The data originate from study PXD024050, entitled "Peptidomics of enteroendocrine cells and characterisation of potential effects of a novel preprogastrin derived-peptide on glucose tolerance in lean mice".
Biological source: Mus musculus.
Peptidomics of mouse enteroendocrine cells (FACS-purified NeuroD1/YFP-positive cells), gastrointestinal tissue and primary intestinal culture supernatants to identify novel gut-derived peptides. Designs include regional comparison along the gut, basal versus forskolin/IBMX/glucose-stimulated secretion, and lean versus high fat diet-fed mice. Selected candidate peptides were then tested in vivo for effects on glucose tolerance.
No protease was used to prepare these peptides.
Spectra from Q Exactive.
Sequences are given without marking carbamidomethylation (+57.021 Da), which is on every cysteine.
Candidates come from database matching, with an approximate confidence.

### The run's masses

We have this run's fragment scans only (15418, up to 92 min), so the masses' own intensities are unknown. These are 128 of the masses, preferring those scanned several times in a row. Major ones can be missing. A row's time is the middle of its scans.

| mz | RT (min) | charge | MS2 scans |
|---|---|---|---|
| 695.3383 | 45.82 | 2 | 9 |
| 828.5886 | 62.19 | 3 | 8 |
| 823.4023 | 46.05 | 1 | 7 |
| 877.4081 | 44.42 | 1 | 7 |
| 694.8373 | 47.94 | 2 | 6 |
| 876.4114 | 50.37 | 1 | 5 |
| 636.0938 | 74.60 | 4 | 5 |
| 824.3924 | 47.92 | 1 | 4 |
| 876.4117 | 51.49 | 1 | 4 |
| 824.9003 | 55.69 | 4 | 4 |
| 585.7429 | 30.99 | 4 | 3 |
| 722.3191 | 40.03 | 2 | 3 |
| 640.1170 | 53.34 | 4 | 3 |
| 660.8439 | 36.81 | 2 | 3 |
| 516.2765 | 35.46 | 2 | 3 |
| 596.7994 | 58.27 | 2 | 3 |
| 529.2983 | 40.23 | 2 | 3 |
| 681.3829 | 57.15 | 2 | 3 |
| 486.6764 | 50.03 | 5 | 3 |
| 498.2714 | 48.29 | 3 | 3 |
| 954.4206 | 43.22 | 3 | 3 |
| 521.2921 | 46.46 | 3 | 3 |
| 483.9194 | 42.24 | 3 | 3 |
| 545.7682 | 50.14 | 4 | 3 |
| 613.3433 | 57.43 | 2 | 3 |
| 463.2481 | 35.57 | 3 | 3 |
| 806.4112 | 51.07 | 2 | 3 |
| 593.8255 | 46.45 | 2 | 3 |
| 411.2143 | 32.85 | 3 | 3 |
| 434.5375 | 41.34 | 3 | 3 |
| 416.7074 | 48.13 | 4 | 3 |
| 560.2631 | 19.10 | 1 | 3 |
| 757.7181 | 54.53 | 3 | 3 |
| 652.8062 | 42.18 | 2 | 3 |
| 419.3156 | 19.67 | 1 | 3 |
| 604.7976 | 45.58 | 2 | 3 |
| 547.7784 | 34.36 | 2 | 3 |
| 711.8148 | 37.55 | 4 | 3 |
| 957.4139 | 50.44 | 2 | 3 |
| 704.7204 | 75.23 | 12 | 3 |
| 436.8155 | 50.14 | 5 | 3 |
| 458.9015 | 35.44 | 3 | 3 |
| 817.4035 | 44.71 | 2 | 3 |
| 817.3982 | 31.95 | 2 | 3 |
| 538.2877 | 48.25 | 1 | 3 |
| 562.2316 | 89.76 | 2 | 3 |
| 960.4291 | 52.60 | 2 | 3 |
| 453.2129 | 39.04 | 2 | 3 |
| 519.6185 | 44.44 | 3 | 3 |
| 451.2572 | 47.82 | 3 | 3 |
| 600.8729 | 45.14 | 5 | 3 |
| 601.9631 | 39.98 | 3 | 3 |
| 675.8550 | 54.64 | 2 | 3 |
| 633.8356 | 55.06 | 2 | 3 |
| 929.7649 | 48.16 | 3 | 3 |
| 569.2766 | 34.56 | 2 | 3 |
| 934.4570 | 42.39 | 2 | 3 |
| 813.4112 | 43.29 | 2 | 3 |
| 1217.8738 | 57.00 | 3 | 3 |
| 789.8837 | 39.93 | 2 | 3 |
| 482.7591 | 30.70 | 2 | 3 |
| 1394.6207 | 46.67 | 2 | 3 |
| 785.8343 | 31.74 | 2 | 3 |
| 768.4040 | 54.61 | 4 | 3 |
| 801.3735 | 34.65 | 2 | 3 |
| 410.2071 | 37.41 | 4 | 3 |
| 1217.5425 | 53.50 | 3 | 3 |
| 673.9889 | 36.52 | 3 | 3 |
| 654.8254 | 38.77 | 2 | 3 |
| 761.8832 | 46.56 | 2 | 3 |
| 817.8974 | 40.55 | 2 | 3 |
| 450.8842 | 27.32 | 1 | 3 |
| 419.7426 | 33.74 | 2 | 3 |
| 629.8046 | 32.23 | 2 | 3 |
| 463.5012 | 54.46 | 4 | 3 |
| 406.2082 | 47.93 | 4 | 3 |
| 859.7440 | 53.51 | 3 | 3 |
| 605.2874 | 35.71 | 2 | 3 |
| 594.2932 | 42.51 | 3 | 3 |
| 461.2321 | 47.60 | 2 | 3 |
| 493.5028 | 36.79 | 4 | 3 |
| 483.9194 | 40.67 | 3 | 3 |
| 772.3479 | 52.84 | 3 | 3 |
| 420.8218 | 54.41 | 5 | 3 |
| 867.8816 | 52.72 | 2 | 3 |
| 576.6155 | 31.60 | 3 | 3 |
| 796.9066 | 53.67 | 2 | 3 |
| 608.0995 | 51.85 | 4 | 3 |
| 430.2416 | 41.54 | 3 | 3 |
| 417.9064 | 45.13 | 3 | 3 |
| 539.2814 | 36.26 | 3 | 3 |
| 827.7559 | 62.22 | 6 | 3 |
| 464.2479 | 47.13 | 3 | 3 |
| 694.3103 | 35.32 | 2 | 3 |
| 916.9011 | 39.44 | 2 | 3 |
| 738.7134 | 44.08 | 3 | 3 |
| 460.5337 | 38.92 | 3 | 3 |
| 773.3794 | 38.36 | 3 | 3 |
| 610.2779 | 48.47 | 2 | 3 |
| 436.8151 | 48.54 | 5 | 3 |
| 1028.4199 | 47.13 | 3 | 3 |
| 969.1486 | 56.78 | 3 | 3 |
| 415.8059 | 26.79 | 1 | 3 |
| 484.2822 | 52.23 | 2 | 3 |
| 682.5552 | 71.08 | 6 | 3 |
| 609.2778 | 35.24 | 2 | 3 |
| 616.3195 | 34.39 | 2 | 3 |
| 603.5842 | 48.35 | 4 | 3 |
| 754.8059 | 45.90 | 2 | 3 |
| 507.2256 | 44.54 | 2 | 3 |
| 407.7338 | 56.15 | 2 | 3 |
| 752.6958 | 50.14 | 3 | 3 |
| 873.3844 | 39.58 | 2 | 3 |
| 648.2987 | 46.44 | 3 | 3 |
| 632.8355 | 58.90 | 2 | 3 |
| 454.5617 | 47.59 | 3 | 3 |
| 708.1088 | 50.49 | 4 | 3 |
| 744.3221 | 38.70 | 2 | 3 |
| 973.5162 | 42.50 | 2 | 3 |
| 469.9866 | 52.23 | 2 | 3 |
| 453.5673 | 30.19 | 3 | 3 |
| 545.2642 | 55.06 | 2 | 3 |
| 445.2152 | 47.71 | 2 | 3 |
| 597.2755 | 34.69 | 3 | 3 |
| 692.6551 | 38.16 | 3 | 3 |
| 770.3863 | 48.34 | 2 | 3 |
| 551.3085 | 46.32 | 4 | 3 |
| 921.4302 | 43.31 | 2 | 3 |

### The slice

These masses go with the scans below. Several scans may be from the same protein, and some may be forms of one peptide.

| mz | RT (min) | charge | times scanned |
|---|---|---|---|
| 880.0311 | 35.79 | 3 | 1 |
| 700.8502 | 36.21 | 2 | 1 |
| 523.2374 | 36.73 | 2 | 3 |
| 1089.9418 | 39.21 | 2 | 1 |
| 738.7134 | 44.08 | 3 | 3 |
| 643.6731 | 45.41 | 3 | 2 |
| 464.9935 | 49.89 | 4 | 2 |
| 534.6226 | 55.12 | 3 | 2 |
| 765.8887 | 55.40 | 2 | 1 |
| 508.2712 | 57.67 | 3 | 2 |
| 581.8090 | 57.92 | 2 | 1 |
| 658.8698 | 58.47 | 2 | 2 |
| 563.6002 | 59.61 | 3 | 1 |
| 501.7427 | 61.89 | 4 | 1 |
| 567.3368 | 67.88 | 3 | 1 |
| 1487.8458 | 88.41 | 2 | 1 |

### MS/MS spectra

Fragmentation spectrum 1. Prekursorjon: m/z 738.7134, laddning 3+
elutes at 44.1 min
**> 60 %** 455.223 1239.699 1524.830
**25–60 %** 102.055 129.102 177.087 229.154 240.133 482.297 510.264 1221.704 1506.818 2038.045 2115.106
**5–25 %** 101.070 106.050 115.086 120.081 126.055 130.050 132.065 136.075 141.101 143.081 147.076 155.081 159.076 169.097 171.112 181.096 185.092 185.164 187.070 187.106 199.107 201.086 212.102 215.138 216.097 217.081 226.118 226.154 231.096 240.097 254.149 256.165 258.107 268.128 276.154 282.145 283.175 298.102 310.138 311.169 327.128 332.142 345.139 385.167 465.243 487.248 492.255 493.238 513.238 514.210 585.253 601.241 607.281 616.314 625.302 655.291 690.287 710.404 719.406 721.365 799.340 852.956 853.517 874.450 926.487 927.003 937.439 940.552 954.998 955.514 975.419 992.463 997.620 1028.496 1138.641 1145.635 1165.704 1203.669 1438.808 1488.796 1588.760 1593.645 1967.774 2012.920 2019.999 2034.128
Interpreted peaks: 106.05 = y_1, 177.09 = y_2, 690.29 = y_7, 975.42 = y_10, 215.14 = b_2, 853.52 = b_8, 940.55 = b_9, 1138.64 = b_11, 1239.70 = b_12, 719.41 = b_14++, 1524.83 = b_15, 926.49 = b_18++, 955.00 = b_19++, 2038.05 = b_20, 159.08 = y_2-H2O, 345.14 = y_4-H2O, 482.30 = b_4-NH3, 1221.70 = b_12-H2O, 710.40 = b_14-H2O++, 1506.82 = b_15-H2O, 852.96 = b_17-H2O++, 2020.00 = b_20-H2O, 240.10 = GEA-H2O internal, 258.11 = GEA internal, 385.17 = PTEG internal, 514.21 = PTEGE internal, 102.06 = immonium E
Peptide call: ITRKPASVSPTTPTSPTEGEAS
Reliability: 99%
From: Cytoplasmic dynein 1 light intermediate chain 1 (Dync1li1, Q8R1Q8)

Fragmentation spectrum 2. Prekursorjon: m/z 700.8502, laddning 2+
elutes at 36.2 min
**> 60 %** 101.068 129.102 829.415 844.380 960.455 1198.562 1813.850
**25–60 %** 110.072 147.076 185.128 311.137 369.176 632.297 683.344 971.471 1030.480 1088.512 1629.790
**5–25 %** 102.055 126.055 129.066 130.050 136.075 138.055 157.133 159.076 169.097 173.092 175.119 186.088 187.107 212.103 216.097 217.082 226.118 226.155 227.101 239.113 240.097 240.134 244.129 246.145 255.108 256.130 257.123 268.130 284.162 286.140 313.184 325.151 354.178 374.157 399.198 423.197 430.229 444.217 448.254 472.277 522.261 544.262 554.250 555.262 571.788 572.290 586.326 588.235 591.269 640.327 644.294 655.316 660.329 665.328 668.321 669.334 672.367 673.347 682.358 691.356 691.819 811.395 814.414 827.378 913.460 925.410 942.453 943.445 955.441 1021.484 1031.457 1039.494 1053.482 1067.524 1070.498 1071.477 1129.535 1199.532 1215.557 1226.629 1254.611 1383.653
Interpreted peaks: 147.08 = y_1, 246.15 = y_2, 430.23 = y_4, 586.33 = y_5, 829.42 = y_7, 960.46 = y_8, 1088.51 = y_9, 185.13 = b_2, 313.18 = b_3, 572.29 = b_5, 971.47 = b_8, 129.07 = y_1-H2O, 130.05 = y_1-NH3, 682.36 = y_6-H2O, 683.34 = y_6-NH3, 942.45 = y_8-H2O, 1070.50 = y_9-H2O, 1071.48 = y_9-NH3, 1198.56 = y_10-H2O, 555.26 = b_5-NH3, 157.13 = a_2, 284.16 = PSV internal, 102.06 = immonium E
Peptide call: LAQQMENRPSVQ
Reliability: 99%
From: Chromatin target of PRMT1 protein (Chtop, Q9CY57)

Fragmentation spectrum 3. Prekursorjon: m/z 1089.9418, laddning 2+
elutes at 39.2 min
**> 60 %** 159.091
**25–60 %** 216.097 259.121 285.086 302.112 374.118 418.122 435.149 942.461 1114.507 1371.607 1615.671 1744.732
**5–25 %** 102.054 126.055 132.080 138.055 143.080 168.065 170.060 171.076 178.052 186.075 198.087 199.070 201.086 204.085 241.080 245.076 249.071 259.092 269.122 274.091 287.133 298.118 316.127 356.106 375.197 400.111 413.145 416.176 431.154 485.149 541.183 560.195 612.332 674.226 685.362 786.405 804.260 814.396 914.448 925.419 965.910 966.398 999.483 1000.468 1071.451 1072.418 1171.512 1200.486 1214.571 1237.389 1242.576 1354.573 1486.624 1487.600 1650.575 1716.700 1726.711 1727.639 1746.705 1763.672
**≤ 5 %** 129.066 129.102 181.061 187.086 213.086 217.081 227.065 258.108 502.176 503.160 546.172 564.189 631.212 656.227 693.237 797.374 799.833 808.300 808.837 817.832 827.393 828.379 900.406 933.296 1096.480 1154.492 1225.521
Interpreted peaks: 249.07 = y_2, 435.15 = y_3, 564.19 = y_4, 693.24 = y_5, 1237.39 = y_11, 1763.67 = y_15, 216.10 = b_2, 287.13 = b_3, 416.18 = b_4, 685.36 = b_6, 814.40 = b_7, 942.46 = b_8, 999.48 = b_9, 1114.51 = b_10, 1171.51 = b_11, 1242.58 = b_12, 1371.61 = b_13, 1486.62 = b_14, 1615.67 = b_15, 1744.73 = b_16, 965.91 = b_17++, 546.17 = y_4-H2O, 198.09 = b_2-H2O, 199.07 = b_2-NH3, 269.12 = b_3-H2O, 797.37 = b_7-NH3, 925.42 = b_8-NH3, 1154.49 = b_11-NH3, 1225.52 = b_12-NH3, 1354.57 = b_13-NH3, 799.83 = b_15-NH3++, 1726.71 = b_16-H2O, 786.41 = a_7, 1214.57 = a_12, 129.07 = GA internal, 201.09 = AE internal, 217.08 = ED-CO internal, 227.07 = ED-H2O internal, 241.08 = EE-H2O internal, 245.08 = ED internal, 258.11 = EQ internal, 259.09 = EE internal, 298.12 = EW-H2O internal, 302.11 = WD internal, 316.13 = EW internal, 356.11 = EDE-H2O internal, 374.12 = EDE internal, 413.15 = EWD-H2O internal, 431.15 = EWD internal, 503.16 = EDEE internal, 560.20 = DEEW internal, 102.05 = immonium E, 159.09 = immonium W
Peptide call: NTAEIREQGDGAEDEEWDD
Reliability: 99%
From: Arpin (Arpin, Q9D0A3)

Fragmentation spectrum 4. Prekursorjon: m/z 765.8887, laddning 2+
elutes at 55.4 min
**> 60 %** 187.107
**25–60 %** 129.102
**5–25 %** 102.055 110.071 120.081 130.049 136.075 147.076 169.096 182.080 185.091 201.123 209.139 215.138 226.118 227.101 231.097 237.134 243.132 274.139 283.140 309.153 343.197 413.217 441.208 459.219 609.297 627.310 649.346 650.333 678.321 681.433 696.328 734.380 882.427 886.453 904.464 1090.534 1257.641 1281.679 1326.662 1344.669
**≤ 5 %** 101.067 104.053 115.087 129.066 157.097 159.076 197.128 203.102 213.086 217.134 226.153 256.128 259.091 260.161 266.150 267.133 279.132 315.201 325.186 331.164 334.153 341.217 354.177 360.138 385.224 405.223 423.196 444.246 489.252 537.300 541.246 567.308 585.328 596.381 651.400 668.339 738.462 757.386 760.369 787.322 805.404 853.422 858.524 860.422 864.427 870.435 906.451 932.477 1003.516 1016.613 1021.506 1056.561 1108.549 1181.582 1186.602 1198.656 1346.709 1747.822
Interpreted peaks: 187.11 = y_2, 274.14 = y_3, 627.31 = y_7, 882.43 = y_10, 237.13 = b_2, 405.22 = b_4, 649.35 = b_6, 904.46 = b_9, 1186.60 = b_12, 1257.64 = b_13, 1344.67 = b_14, 169.10 = y_2-H2O, 256.13 = y_3-H2O, 609.30 = y_7-H2O, 864.43 = y_10-H2O, 1108.55 = y_12-H2O, 886.45 = b_9-H2O, 1326.66 = b_14-H2O, 209.14 = a_2, 157.10 = SP-CO internal, 159.08 = GT internal, 185.09 = SP internal, 197.13 = VP internal, 266.15 = PAP internal, 283.14 = PGQ internal, 354.18 = PGQA internal, 413.22 = PAPF internal, 441.21 = PGQAS internal, 110.07 = immonium H, 120.08 = immonium F
Peptide call: HVPAPFPGTPGQASPA
Reliability: 90%
From: KN motif and ankyrin repeat domain-containing protein 2 (Kank2, Q8BX02)

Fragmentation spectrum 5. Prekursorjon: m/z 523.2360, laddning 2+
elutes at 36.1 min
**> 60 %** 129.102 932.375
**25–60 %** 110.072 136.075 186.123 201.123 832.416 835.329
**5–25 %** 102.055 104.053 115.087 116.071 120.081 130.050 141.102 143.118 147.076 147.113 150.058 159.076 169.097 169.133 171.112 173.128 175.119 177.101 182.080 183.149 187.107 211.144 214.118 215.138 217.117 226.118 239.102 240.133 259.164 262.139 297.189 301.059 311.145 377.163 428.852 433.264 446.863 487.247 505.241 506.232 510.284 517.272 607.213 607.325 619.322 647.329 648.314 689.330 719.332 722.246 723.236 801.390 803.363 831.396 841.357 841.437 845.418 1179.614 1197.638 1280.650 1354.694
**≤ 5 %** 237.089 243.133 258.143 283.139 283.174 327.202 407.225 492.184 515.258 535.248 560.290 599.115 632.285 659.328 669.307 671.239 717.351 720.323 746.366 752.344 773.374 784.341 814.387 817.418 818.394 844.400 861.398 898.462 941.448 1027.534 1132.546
Interpreted peaks: 147.11 = y_1, 262.14 = y_2, 377.16 = y_3, 607.21 = y_5, 722.25 = y_6, 835.33 = y_7, 932.38 = y_8, 211.14 = b_2, 669.31 = b_6, 784.34 = b_7, 129.10 = y_1-H2O, 183.15 = a_2
Peptide call: LPLDDDDDK
Reliability: 99%
From: trypsin (Prss3b, Q9CPN9)

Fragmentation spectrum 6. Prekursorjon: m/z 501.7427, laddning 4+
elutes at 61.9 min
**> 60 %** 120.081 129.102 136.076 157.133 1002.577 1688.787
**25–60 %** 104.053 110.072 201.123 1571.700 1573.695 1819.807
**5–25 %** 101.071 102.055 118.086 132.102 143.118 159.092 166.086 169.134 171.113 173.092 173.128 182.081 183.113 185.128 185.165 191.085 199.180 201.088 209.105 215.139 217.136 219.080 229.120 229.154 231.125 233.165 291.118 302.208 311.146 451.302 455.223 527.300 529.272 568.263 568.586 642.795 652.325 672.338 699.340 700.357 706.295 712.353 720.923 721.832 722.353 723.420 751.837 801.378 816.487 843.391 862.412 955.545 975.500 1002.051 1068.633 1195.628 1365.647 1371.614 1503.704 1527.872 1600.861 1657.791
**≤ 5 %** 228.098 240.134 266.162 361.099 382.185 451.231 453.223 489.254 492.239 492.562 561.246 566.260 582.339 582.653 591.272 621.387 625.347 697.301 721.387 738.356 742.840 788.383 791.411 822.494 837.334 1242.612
Interpreted peaks: 118.09 = y_1, 455.22 = y_4, 699.34 = y_6, 862.41 = y_7, 1242.61 = y_10, 801.38 = y_13++, 1688.79 = y_14, 1819.81 = y_15, 185.13 = b_2, 229.12 = y_2-H2O, 712.35 = y_12-H2O++, 157.13 = a_2, 382.19 = PFH internal, 453.22 = PFHA internal, 102.06 = immonium E, 104.05 = immonium M, 110.07 = immonium H, 120.08 = immonium F, 136.08 = immonium Y
Peptide call: ALMSCAKHKDYPFHAEV
Reliability: 99%
From: Aldo-keto reductase family 1 member B1 (Akr1b1, P45376)

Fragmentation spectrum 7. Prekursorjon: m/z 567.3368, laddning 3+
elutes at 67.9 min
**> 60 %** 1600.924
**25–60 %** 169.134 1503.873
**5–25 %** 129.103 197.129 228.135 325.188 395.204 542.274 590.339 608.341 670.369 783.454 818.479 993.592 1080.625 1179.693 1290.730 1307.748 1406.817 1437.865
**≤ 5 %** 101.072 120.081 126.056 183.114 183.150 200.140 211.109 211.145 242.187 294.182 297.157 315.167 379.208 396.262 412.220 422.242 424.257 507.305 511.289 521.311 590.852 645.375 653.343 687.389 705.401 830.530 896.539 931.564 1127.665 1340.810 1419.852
Interpreted peaks: 395.20 = y_3, 542.27 = y_4, 670.37 = y_5, 783.45 = y_6, 896.54 = y_7, 993.59 = y_8, 1080.63 = y_9, 1179.69 = y_10, 1307.75 = y_11, 1406.82 = y_12, 1503.87 = y_13, 1600.92 = y_14, 197.13 = b_2, 294.18 = b_3, 521.31 = b_5, 653.34 = y_5-NH3, 1290.73 = y_11-NH3, 645.38 = y_11-H2O++, 169.13 = a_2, 183.15 = PL-CO internal, 200.14 = VQ-CO internal, 211.15 = PL internal, 228.14 = VQ internal, 242.19 = IK internal, 297.16 = QVS-H2O internal, 315.17 = QVS internal, 325.19 = PVQ internal, 412.22 = QVSP internal, 422.24 = PPVQ internal, 424.26 = PVQV internal, 511.29 = PVQVS internal, 608.34 = PPVQVS internal, 101.07 = immonium Q, 120.08 = immonium F
Peptide call: VPPVQVSPLIKFGRY
Reliability: 99%
From: ATP synthase F(0) complex subunit e, mitochondrial (Atp5me, Q06185)

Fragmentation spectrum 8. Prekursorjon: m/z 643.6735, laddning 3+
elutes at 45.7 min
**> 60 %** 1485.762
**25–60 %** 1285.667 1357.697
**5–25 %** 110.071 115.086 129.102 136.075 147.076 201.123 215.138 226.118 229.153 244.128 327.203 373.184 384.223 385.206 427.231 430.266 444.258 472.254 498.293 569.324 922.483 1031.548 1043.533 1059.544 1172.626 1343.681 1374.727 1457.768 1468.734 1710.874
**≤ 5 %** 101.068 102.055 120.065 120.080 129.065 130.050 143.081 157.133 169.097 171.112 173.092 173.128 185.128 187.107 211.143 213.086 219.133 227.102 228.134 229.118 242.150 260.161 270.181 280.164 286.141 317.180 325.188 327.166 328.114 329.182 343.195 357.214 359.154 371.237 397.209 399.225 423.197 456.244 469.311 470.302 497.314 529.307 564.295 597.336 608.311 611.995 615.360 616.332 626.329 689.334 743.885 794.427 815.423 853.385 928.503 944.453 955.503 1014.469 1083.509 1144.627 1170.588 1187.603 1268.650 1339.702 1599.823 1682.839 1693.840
Interpreted peaks: 120.07 = y_1, 219.13 = y_2, 143.08 = b_2, 794.43 = b_8, 922.48 = b_9, 1059.54 = b_10, 1172.63 = b_11, 1357.70 = b_13, 1485.76 = b_14, 1710.87 = b_16, 102.06 = y_1-H2O, 201.12 = y_2-H2O, 329.18 = y_3-H2O, 1268.65 = b_12-H2O, 1339.70 = b_13-H2O, 1468.73 = b_14-NH3, 1693.84 = b_16-NH3, 115.09 = a_2, 1031.55 = a_10, 1144.63 = a_11, 1457.77 = a_14, 228.13 = AGV internal, 325.19 = PQV internal, 427.23 = LNAQ internal, 110.07 = immonium H
Peptide call: AAGVRNPQQHLNAQPQVT
Reliability: 99%
From: Polyadenylate-binding protein 1 (Pabpc1, P29341)

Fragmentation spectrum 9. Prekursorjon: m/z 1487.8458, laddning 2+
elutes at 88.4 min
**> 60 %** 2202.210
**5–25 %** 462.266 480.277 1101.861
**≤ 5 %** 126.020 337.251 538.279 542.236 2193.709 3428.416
Interpreted peaks: nothing assigned
Peptide call: unassigned

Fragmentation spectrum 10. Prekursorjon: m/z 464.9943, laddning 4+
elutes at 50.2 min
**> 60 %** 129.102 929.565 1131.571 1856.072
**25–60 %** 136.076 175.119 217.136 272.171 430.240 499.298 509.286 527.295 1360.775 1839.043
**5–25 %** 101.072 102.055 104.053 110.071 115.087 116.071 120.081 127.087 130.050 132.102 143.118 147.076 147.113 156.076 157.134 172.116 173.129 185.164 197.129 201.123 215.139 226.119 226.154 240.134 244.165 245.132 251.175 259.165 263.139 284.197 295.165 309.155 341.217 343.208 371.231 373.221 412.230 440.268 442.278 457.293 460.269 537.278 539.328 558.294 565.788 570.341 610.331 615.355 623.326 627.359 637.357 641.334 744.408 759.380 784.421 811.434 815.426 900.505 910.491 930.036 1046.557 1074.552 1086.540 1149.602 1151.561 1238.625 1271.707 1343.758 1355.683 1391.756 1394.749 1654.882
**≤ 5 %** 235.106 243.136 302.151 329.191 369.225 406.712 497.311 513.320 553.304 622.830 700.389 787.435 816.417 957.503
Interpreted peaks: 175.12 = y_1, 272.17 = y_2, 373.22 = y_3, 430.24 = y_4, 527.30 = y_5, 641.33 = y_7, 1355.68 = y_14, 245.13 = b_2, 615.36 = b_5, 412.23 = y_4-H2O, 509.29 = y_5-H2O, 623.33 = y_7-H2O, 217.14 = a_2, 102.06 = immonium E, 104.05 = immonium M
Peptide call: MIEKLEKEGSAGGPGTPR
Reliability: 99%
From: Smoothelin (Smtn, Q921U8)

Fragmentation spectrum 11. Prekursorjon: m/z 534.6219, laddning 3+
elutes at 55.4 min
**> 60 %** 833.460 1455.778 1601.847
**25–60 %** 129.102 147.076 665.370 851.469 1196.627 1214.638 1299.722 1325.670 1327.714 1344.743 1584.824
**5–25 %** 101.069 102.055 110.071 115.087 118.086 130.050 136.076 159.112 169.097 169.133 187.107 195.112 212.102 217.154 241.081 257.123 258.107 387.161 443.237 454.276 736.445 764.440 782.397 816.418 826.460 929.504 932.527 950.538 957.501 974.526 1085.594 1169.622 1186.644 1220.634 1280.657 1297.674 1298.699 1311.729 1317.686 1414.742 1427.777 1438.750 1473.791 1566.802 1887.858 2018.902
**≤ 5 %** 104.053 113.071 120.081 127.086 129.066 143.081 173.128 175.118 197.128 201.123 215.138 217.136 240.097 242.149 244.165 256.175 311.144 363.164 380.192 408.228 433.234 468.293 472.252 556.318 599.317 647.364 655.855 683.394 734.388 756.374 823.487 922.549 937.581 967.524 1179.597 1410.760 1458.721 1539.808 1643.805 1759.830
Interpreted peaks: 147.08 = y_1, 1317.69 = y_11, 443.24 = b_5, 556.32 = b_6, 826.46 = b_8, 957.50 = b_9, 1085.59 = b_10, 1214.64 = b_11, 1327.71 = b_12, 1455.78 = b_13, 129.07 = y_1-H2O, 130.05 = y_1-NH3, 257.12 = y_2-H2O, 258.11 = y_2-NH3, 1196.63 = b_11-H2O, 655.86 = b_12-NH3++, 1438.75 = b_13-NH3, 929.50 = a_9, 1186.64 = a_11, 1299.72 = a_12, 1427.78 = a_13, 1601.85 = precursor, 101.07 = immonium Q, 102.06 = immonium E, 104.05 = immonium M
Peptide call: RAGSALNRMKELQQ
Reliability: 99%
From: Aconitate hydratase, mitochondrial (Aco2, Q99KI0)

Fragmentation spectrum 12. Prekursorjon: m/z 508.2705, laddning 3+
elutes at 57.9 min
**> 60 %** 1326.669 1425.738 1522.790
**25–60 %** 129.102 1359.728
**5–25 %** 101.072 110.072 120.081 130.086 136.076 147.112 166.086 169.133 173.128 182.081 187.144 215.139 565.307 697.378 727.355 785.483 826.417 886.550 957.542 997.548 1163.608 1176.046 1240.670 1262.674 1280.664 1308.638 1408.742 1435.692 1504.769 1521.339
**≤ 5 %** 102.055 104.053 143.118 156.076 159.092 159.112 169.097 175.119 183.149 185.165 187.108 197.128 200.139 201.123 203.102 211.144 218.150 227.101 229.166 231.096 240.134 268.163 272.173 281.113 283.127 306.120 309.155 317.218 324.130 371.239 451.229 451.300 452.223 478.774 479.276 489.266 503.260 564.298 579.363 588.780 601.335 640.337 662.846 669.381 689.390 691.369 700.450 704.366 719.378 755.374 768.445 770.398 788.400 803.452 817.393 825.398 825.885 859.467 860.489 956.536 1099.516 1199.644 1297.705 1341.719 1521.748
Interpreted peaks: 182.08 = y_1, 283.13 = y_2, 727.36 = y_5, 826.42 = y_6, 1326.67 = y_10, 1425.74 = y_11, 197.13 = b_2, 268.16 = b_3, 697.38 = b_6, 1240.67 = b_10, 1341.72 = b_11, 704.37 = y_11-H2O++, 662.85 = b_11-NH3++, 169.13 = a_2, 669.38 = a_6, 1522.79 = precursor, 136.08 = immonium Y, 159.09 = immonium W
Peptide call: PVARSWVCRKTY
Reliability: 99%
From: Small ribosomal subunit protein uS4 (Rps9, Q6ZWN5)

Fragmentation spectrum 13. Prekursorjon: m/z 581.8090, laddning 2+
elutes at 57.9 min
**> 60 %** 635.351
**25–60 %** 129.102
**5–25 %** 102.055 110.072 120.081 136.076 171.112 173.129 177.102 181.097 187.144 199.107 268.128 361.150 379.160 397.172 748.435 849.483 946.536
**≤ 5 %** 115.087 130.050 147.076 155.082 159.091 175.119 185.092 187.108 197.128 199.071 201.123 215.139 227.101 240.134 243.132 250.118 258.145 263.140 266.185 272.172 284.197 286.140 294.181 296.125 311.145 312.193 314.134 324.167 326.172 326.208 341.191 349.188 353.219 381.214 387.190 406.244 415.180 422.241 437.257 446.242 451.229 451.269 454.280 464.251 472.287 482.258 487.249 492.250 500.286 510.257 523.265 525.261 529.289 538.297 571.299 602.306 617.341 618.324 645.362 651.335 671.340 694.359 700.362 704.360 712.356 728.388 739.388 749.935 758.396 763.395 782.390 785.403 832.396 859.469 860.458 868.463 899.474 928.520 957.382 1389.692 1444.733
Interpreted peaks: 451.27 = y_3, 538.30 = y_4, 635.35 = y_5, 748.44 = y_6, 849.48 = y_7, 946.54 = y_8, 130.05 = b_1, 314.13 = b_3, 415.18 = b_4, 712.36 = b_7, 868.46 = b_8, 617.34 = y_5-H2O, 618.32 = y_5-NH3, 928.52 = y_8-H2O, 199.07 = b_2-H2O, 296.13 = b_3-H2O, 397.17 = b_4-H2O, 510.26 = b_5-H2O, 102.06 = a_1, 286.14 = a_3, 387.19 = a_4, 171.11 = PT-CO internal, 181.10 = PT-H2O internal, 185.09 = SP internal, 187.14 = TI-CO internal, 197.13 = TI-H2O internal, 199.11 = PT internal, 215.14 = TI internal, 294.18 = PTI-H2O internal, 312.19 = PTI internal, 341.19 = PSR internal, 454.28 = IPSR internal, 136.08 = immonium Y
Peptide call: [Acetyl]-SSPTIPSRLY
Reliability: 99%
From: Cytochrome b-c1 complex subunit 9 (Uqcr10, Q8R1I1)

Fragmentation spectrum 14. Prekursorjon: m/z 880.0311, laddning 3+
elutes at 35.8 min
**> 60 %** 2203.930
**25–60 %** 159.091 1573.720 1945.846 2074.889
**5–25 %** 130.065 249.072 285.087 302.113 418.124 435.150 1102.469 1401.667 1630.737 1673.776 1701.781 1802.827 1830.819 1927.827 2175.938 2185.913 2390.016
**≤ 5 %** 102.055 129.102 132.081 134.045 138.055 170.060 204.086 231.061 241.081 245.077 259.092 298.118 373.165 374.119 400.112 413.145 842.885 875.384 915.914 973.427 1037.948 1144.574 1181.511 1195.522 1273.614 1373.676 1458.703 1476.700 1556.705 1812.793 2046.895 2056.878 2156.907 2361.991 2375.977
Against scan 3, the neutral mass is about 459.20 Da heavier. Recurring here: scan 3's y_2 and y_3. Shifted by that mass: scan 3's b_4 to 875.38 (b_8 here), b_6 to 1144.57 (b_10 here), b_7 to 1273.61 (b_11 here), b_8 to 1401.67 (b_12 here), b_9 to 1458.70 (b_13 here).
Interpreted peaks: 134.05 = y_1, 249.07 = y_2, 435.15 = y_3, 875.38 = b_8, 1144.57 = b_10, 1273.61 = b_11, 1401.67 = b_12, 1458.70 = b_13, 1573.72 = b_14, 1630.74 = b_15, 1701.78 = b_16, 1830.82 = b_17, 915.91 = b_17++, 1945.85 = b_18, 973.43 = b_18++, 2074.89 = b_19, 1037.95 = b_19++, 2203.93 = b_20, 1102.47 = b_20++, 2390.02 = b_21, 231.06 = y_2-H2O, 1556.71 = b_14-NH3, 842.89 = b_16-NH3++, 1927.83 = b_18-H2O, 2056.88 = b_19-H2O, 2185.91 = b_20-H2O, 1373.68 = a_12, 1673.78 = a_16, 1802.83 = a_17, 2046.90 = a_19, 2175.94 = a_20, 241.08 = EE-H2O internal, 245.08 = ED internal, 259.09 = EE internal, 302.11 = WD internal, 374.12 = EDE internal, 102.06 = immonium E, 159.09 = immonium W
Peptide call: SSERNTAEIREQGDGAEDEEWDD
Reliability: 99%
From: Arpin (Arpin, Q9D0A3)

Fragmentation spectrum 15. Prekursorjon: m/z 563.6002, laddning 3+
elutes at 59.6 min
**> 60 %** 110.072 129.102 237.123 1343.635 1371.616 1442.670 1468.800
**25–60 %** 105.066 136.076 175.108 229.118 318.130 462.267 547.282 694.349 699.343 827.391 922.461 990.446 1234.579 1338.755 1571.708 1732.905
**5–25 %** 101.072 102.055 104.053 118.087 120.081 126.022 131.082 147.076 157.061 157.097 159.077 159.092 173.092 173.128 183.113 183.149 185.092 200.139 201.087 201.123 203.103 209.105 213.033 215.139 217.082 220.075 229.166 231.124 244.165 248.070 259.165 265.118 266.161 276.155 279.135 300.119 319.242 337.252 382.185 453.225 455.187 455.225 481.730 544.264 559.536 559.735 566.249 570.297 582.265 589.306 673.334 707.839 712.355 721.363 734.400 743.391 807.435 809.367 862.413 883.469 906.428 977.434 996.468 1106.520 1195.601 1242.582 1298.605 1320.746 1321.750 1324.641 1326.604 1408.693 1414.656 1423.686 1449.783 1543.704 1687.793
Compared with scan 6, this peptide measures about 315.16 Da lighter. The peaks in common include that scan's y_1, y_4, y_6 and y_7.
Interpreted peaks: 118.09 = y_1, 455.23 = y_4, 699.34 = y_6, 862.41 = y_7, 977.43 = y_8, 1242.58 = y_10, 721.36 = y_12++, 248.07 = b_2, 712.36 = b_6, 827.39 = b_7, 990.45 = b_8, 1234.58 = b_10, 1371.62 = b_11, 1442.67 = b_12, 1571.71 = b_13, 229.12 = y_2-H2O, 544.26 = y_9-H2O++, 1423.69 = y_12-H2O, 566.25 = b_5-H2O, 694.35 = b_6-H2O, 809.37 = b_7-H2O, 220.08 = a_2, 1343.64 = a_11, 1543.70 = a_13, 382.19 = PFH internal, 453.23 = PFHA internal, 582.27 = PFHAE internal, 102.06 = immonium E, 110.07 = immonium H, 120.08 = immonium F, 136.08 = immonium Y
Peptide call: SCAKHKDYPFHAEV
Reliability: 99%
From: Aldo-keto reductase family 1 member B1 (Akr1b1, P45376)

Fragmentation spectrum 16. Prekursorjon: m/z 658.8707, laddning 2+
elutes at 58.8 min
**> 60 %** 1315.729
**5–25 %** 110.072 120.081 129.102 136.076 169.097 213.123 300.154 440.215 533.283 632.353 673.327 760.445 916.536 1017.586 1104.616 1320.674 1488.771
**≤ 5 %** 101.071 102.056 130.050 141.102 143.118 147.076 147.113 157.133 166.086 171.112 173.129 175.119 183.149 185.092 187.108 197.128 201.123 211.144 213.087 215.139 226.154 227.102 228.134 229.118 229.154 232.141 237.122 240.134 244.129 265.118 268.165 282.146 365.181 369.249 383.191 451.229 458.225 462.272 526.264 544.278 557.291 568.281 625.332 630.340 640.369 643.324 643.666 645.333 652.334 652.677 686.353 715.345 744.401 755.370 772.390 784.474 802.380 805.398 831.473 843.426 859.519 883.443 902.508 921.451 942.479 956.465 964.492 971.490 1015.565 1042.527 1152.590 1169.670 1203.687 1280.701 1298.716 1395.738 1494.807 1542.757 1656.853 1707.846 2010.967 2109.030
Interpreted peaks: 166.09 = y_1, 533.28 = y_4, 632.35 = y_5, 760.45 = y_6, 859.52 = y_7, 916.54 = y_8, 1017.59 = y_9, 1104.62 = y_10, 1203.69 = y_11, 213.12 = b_2, 300.15 = b_3, 458.23 = b_5, 557.29 = b_6, 282.15 = b_3-H2O, 383.19 = b_4-H2O, 440.22 = b_5-H2O, 120.08 = immonium F
Peptide call: [Acetyl]-AVSTGVKVPRNF
Reliability: 99%
From: Ubiquitin-conjugating enzyme E2 variant 2 (Ube2v2, Q9D2M8)
Likely also present: RSVGGSGGGSFGDNLVTRSY (3+, m/z 658.32): 526.26 = y_4, 625.33 = y_5, 715.35 = b_9, 802.38 = b_10

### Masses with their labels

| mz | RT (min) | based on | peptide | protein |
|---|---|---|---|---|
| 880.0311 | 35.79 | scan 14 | SSERNTAEIREQGDGAEDEEWDD | Arpin |
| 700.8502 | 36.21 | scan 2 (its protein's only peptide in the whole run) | LAQQMENRPSVQ | Chtop (rests on one peptide) |
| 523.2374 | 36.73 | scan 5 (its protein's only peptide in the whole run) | LPLDDDDDK | Prss3b (rests on one peptide) |
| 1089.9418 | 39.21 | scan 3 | NTAEIREQGDGAEDEEWDD | Arpin |
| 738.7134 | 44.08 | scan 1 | ITRKPASVSPTTPTSPTEGEAS | Dync1li1 |
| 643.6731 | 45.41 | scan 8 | AAGVRNPQQHLNAQPQVT | Pabpc1 |
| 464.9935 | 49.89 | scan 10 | MIEKLEKEGSAGGPGTPR | Smtn |
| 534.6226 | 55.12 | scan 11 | RAGSALNRMKELQQ | Aco2 |
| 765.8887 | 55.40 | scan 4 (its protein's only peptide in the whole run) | HVPAPFPGTPGQASPA | Kank2 (rests on one peptide) |
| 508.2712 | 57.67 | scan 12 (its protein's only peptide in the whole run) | PVARSWVCRKTY | Rps9 (rests on one peptide) |
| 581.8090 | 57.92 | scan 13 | [Acetyl]-SSPTIPSRLY | Uqcr10 |
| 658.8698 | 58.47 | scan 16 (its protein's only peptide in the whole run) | [Acetyl]-AVSTGVKVPRNF | Ube2v2 (rests on one peptide) |
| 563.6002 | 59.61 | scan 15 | SCAKHKDYPFHAEV | Akr1b1 |
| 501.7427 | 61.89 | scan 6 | ALMSCAKHKDYPFHAEV | Akr1b1 |
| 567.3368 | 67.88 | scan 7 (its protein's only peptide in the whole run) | VPPVQVSPLIKFGRY | Atp5me (rests on one peptide) |
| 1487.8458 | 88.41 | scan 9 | unknown | - |

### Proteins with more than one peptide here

- Scans 3 and 14: 2 peptides of Arpin (Arpin, Q9D0A3). These scans cover residues 204-226 of its 226 residues.
- Scans 6 and 15: 2 peptides of Aldo-keto reductase family 1 member B1 (Akr1b1, P45376). These scans cover residues 300-316 of its 316 residues.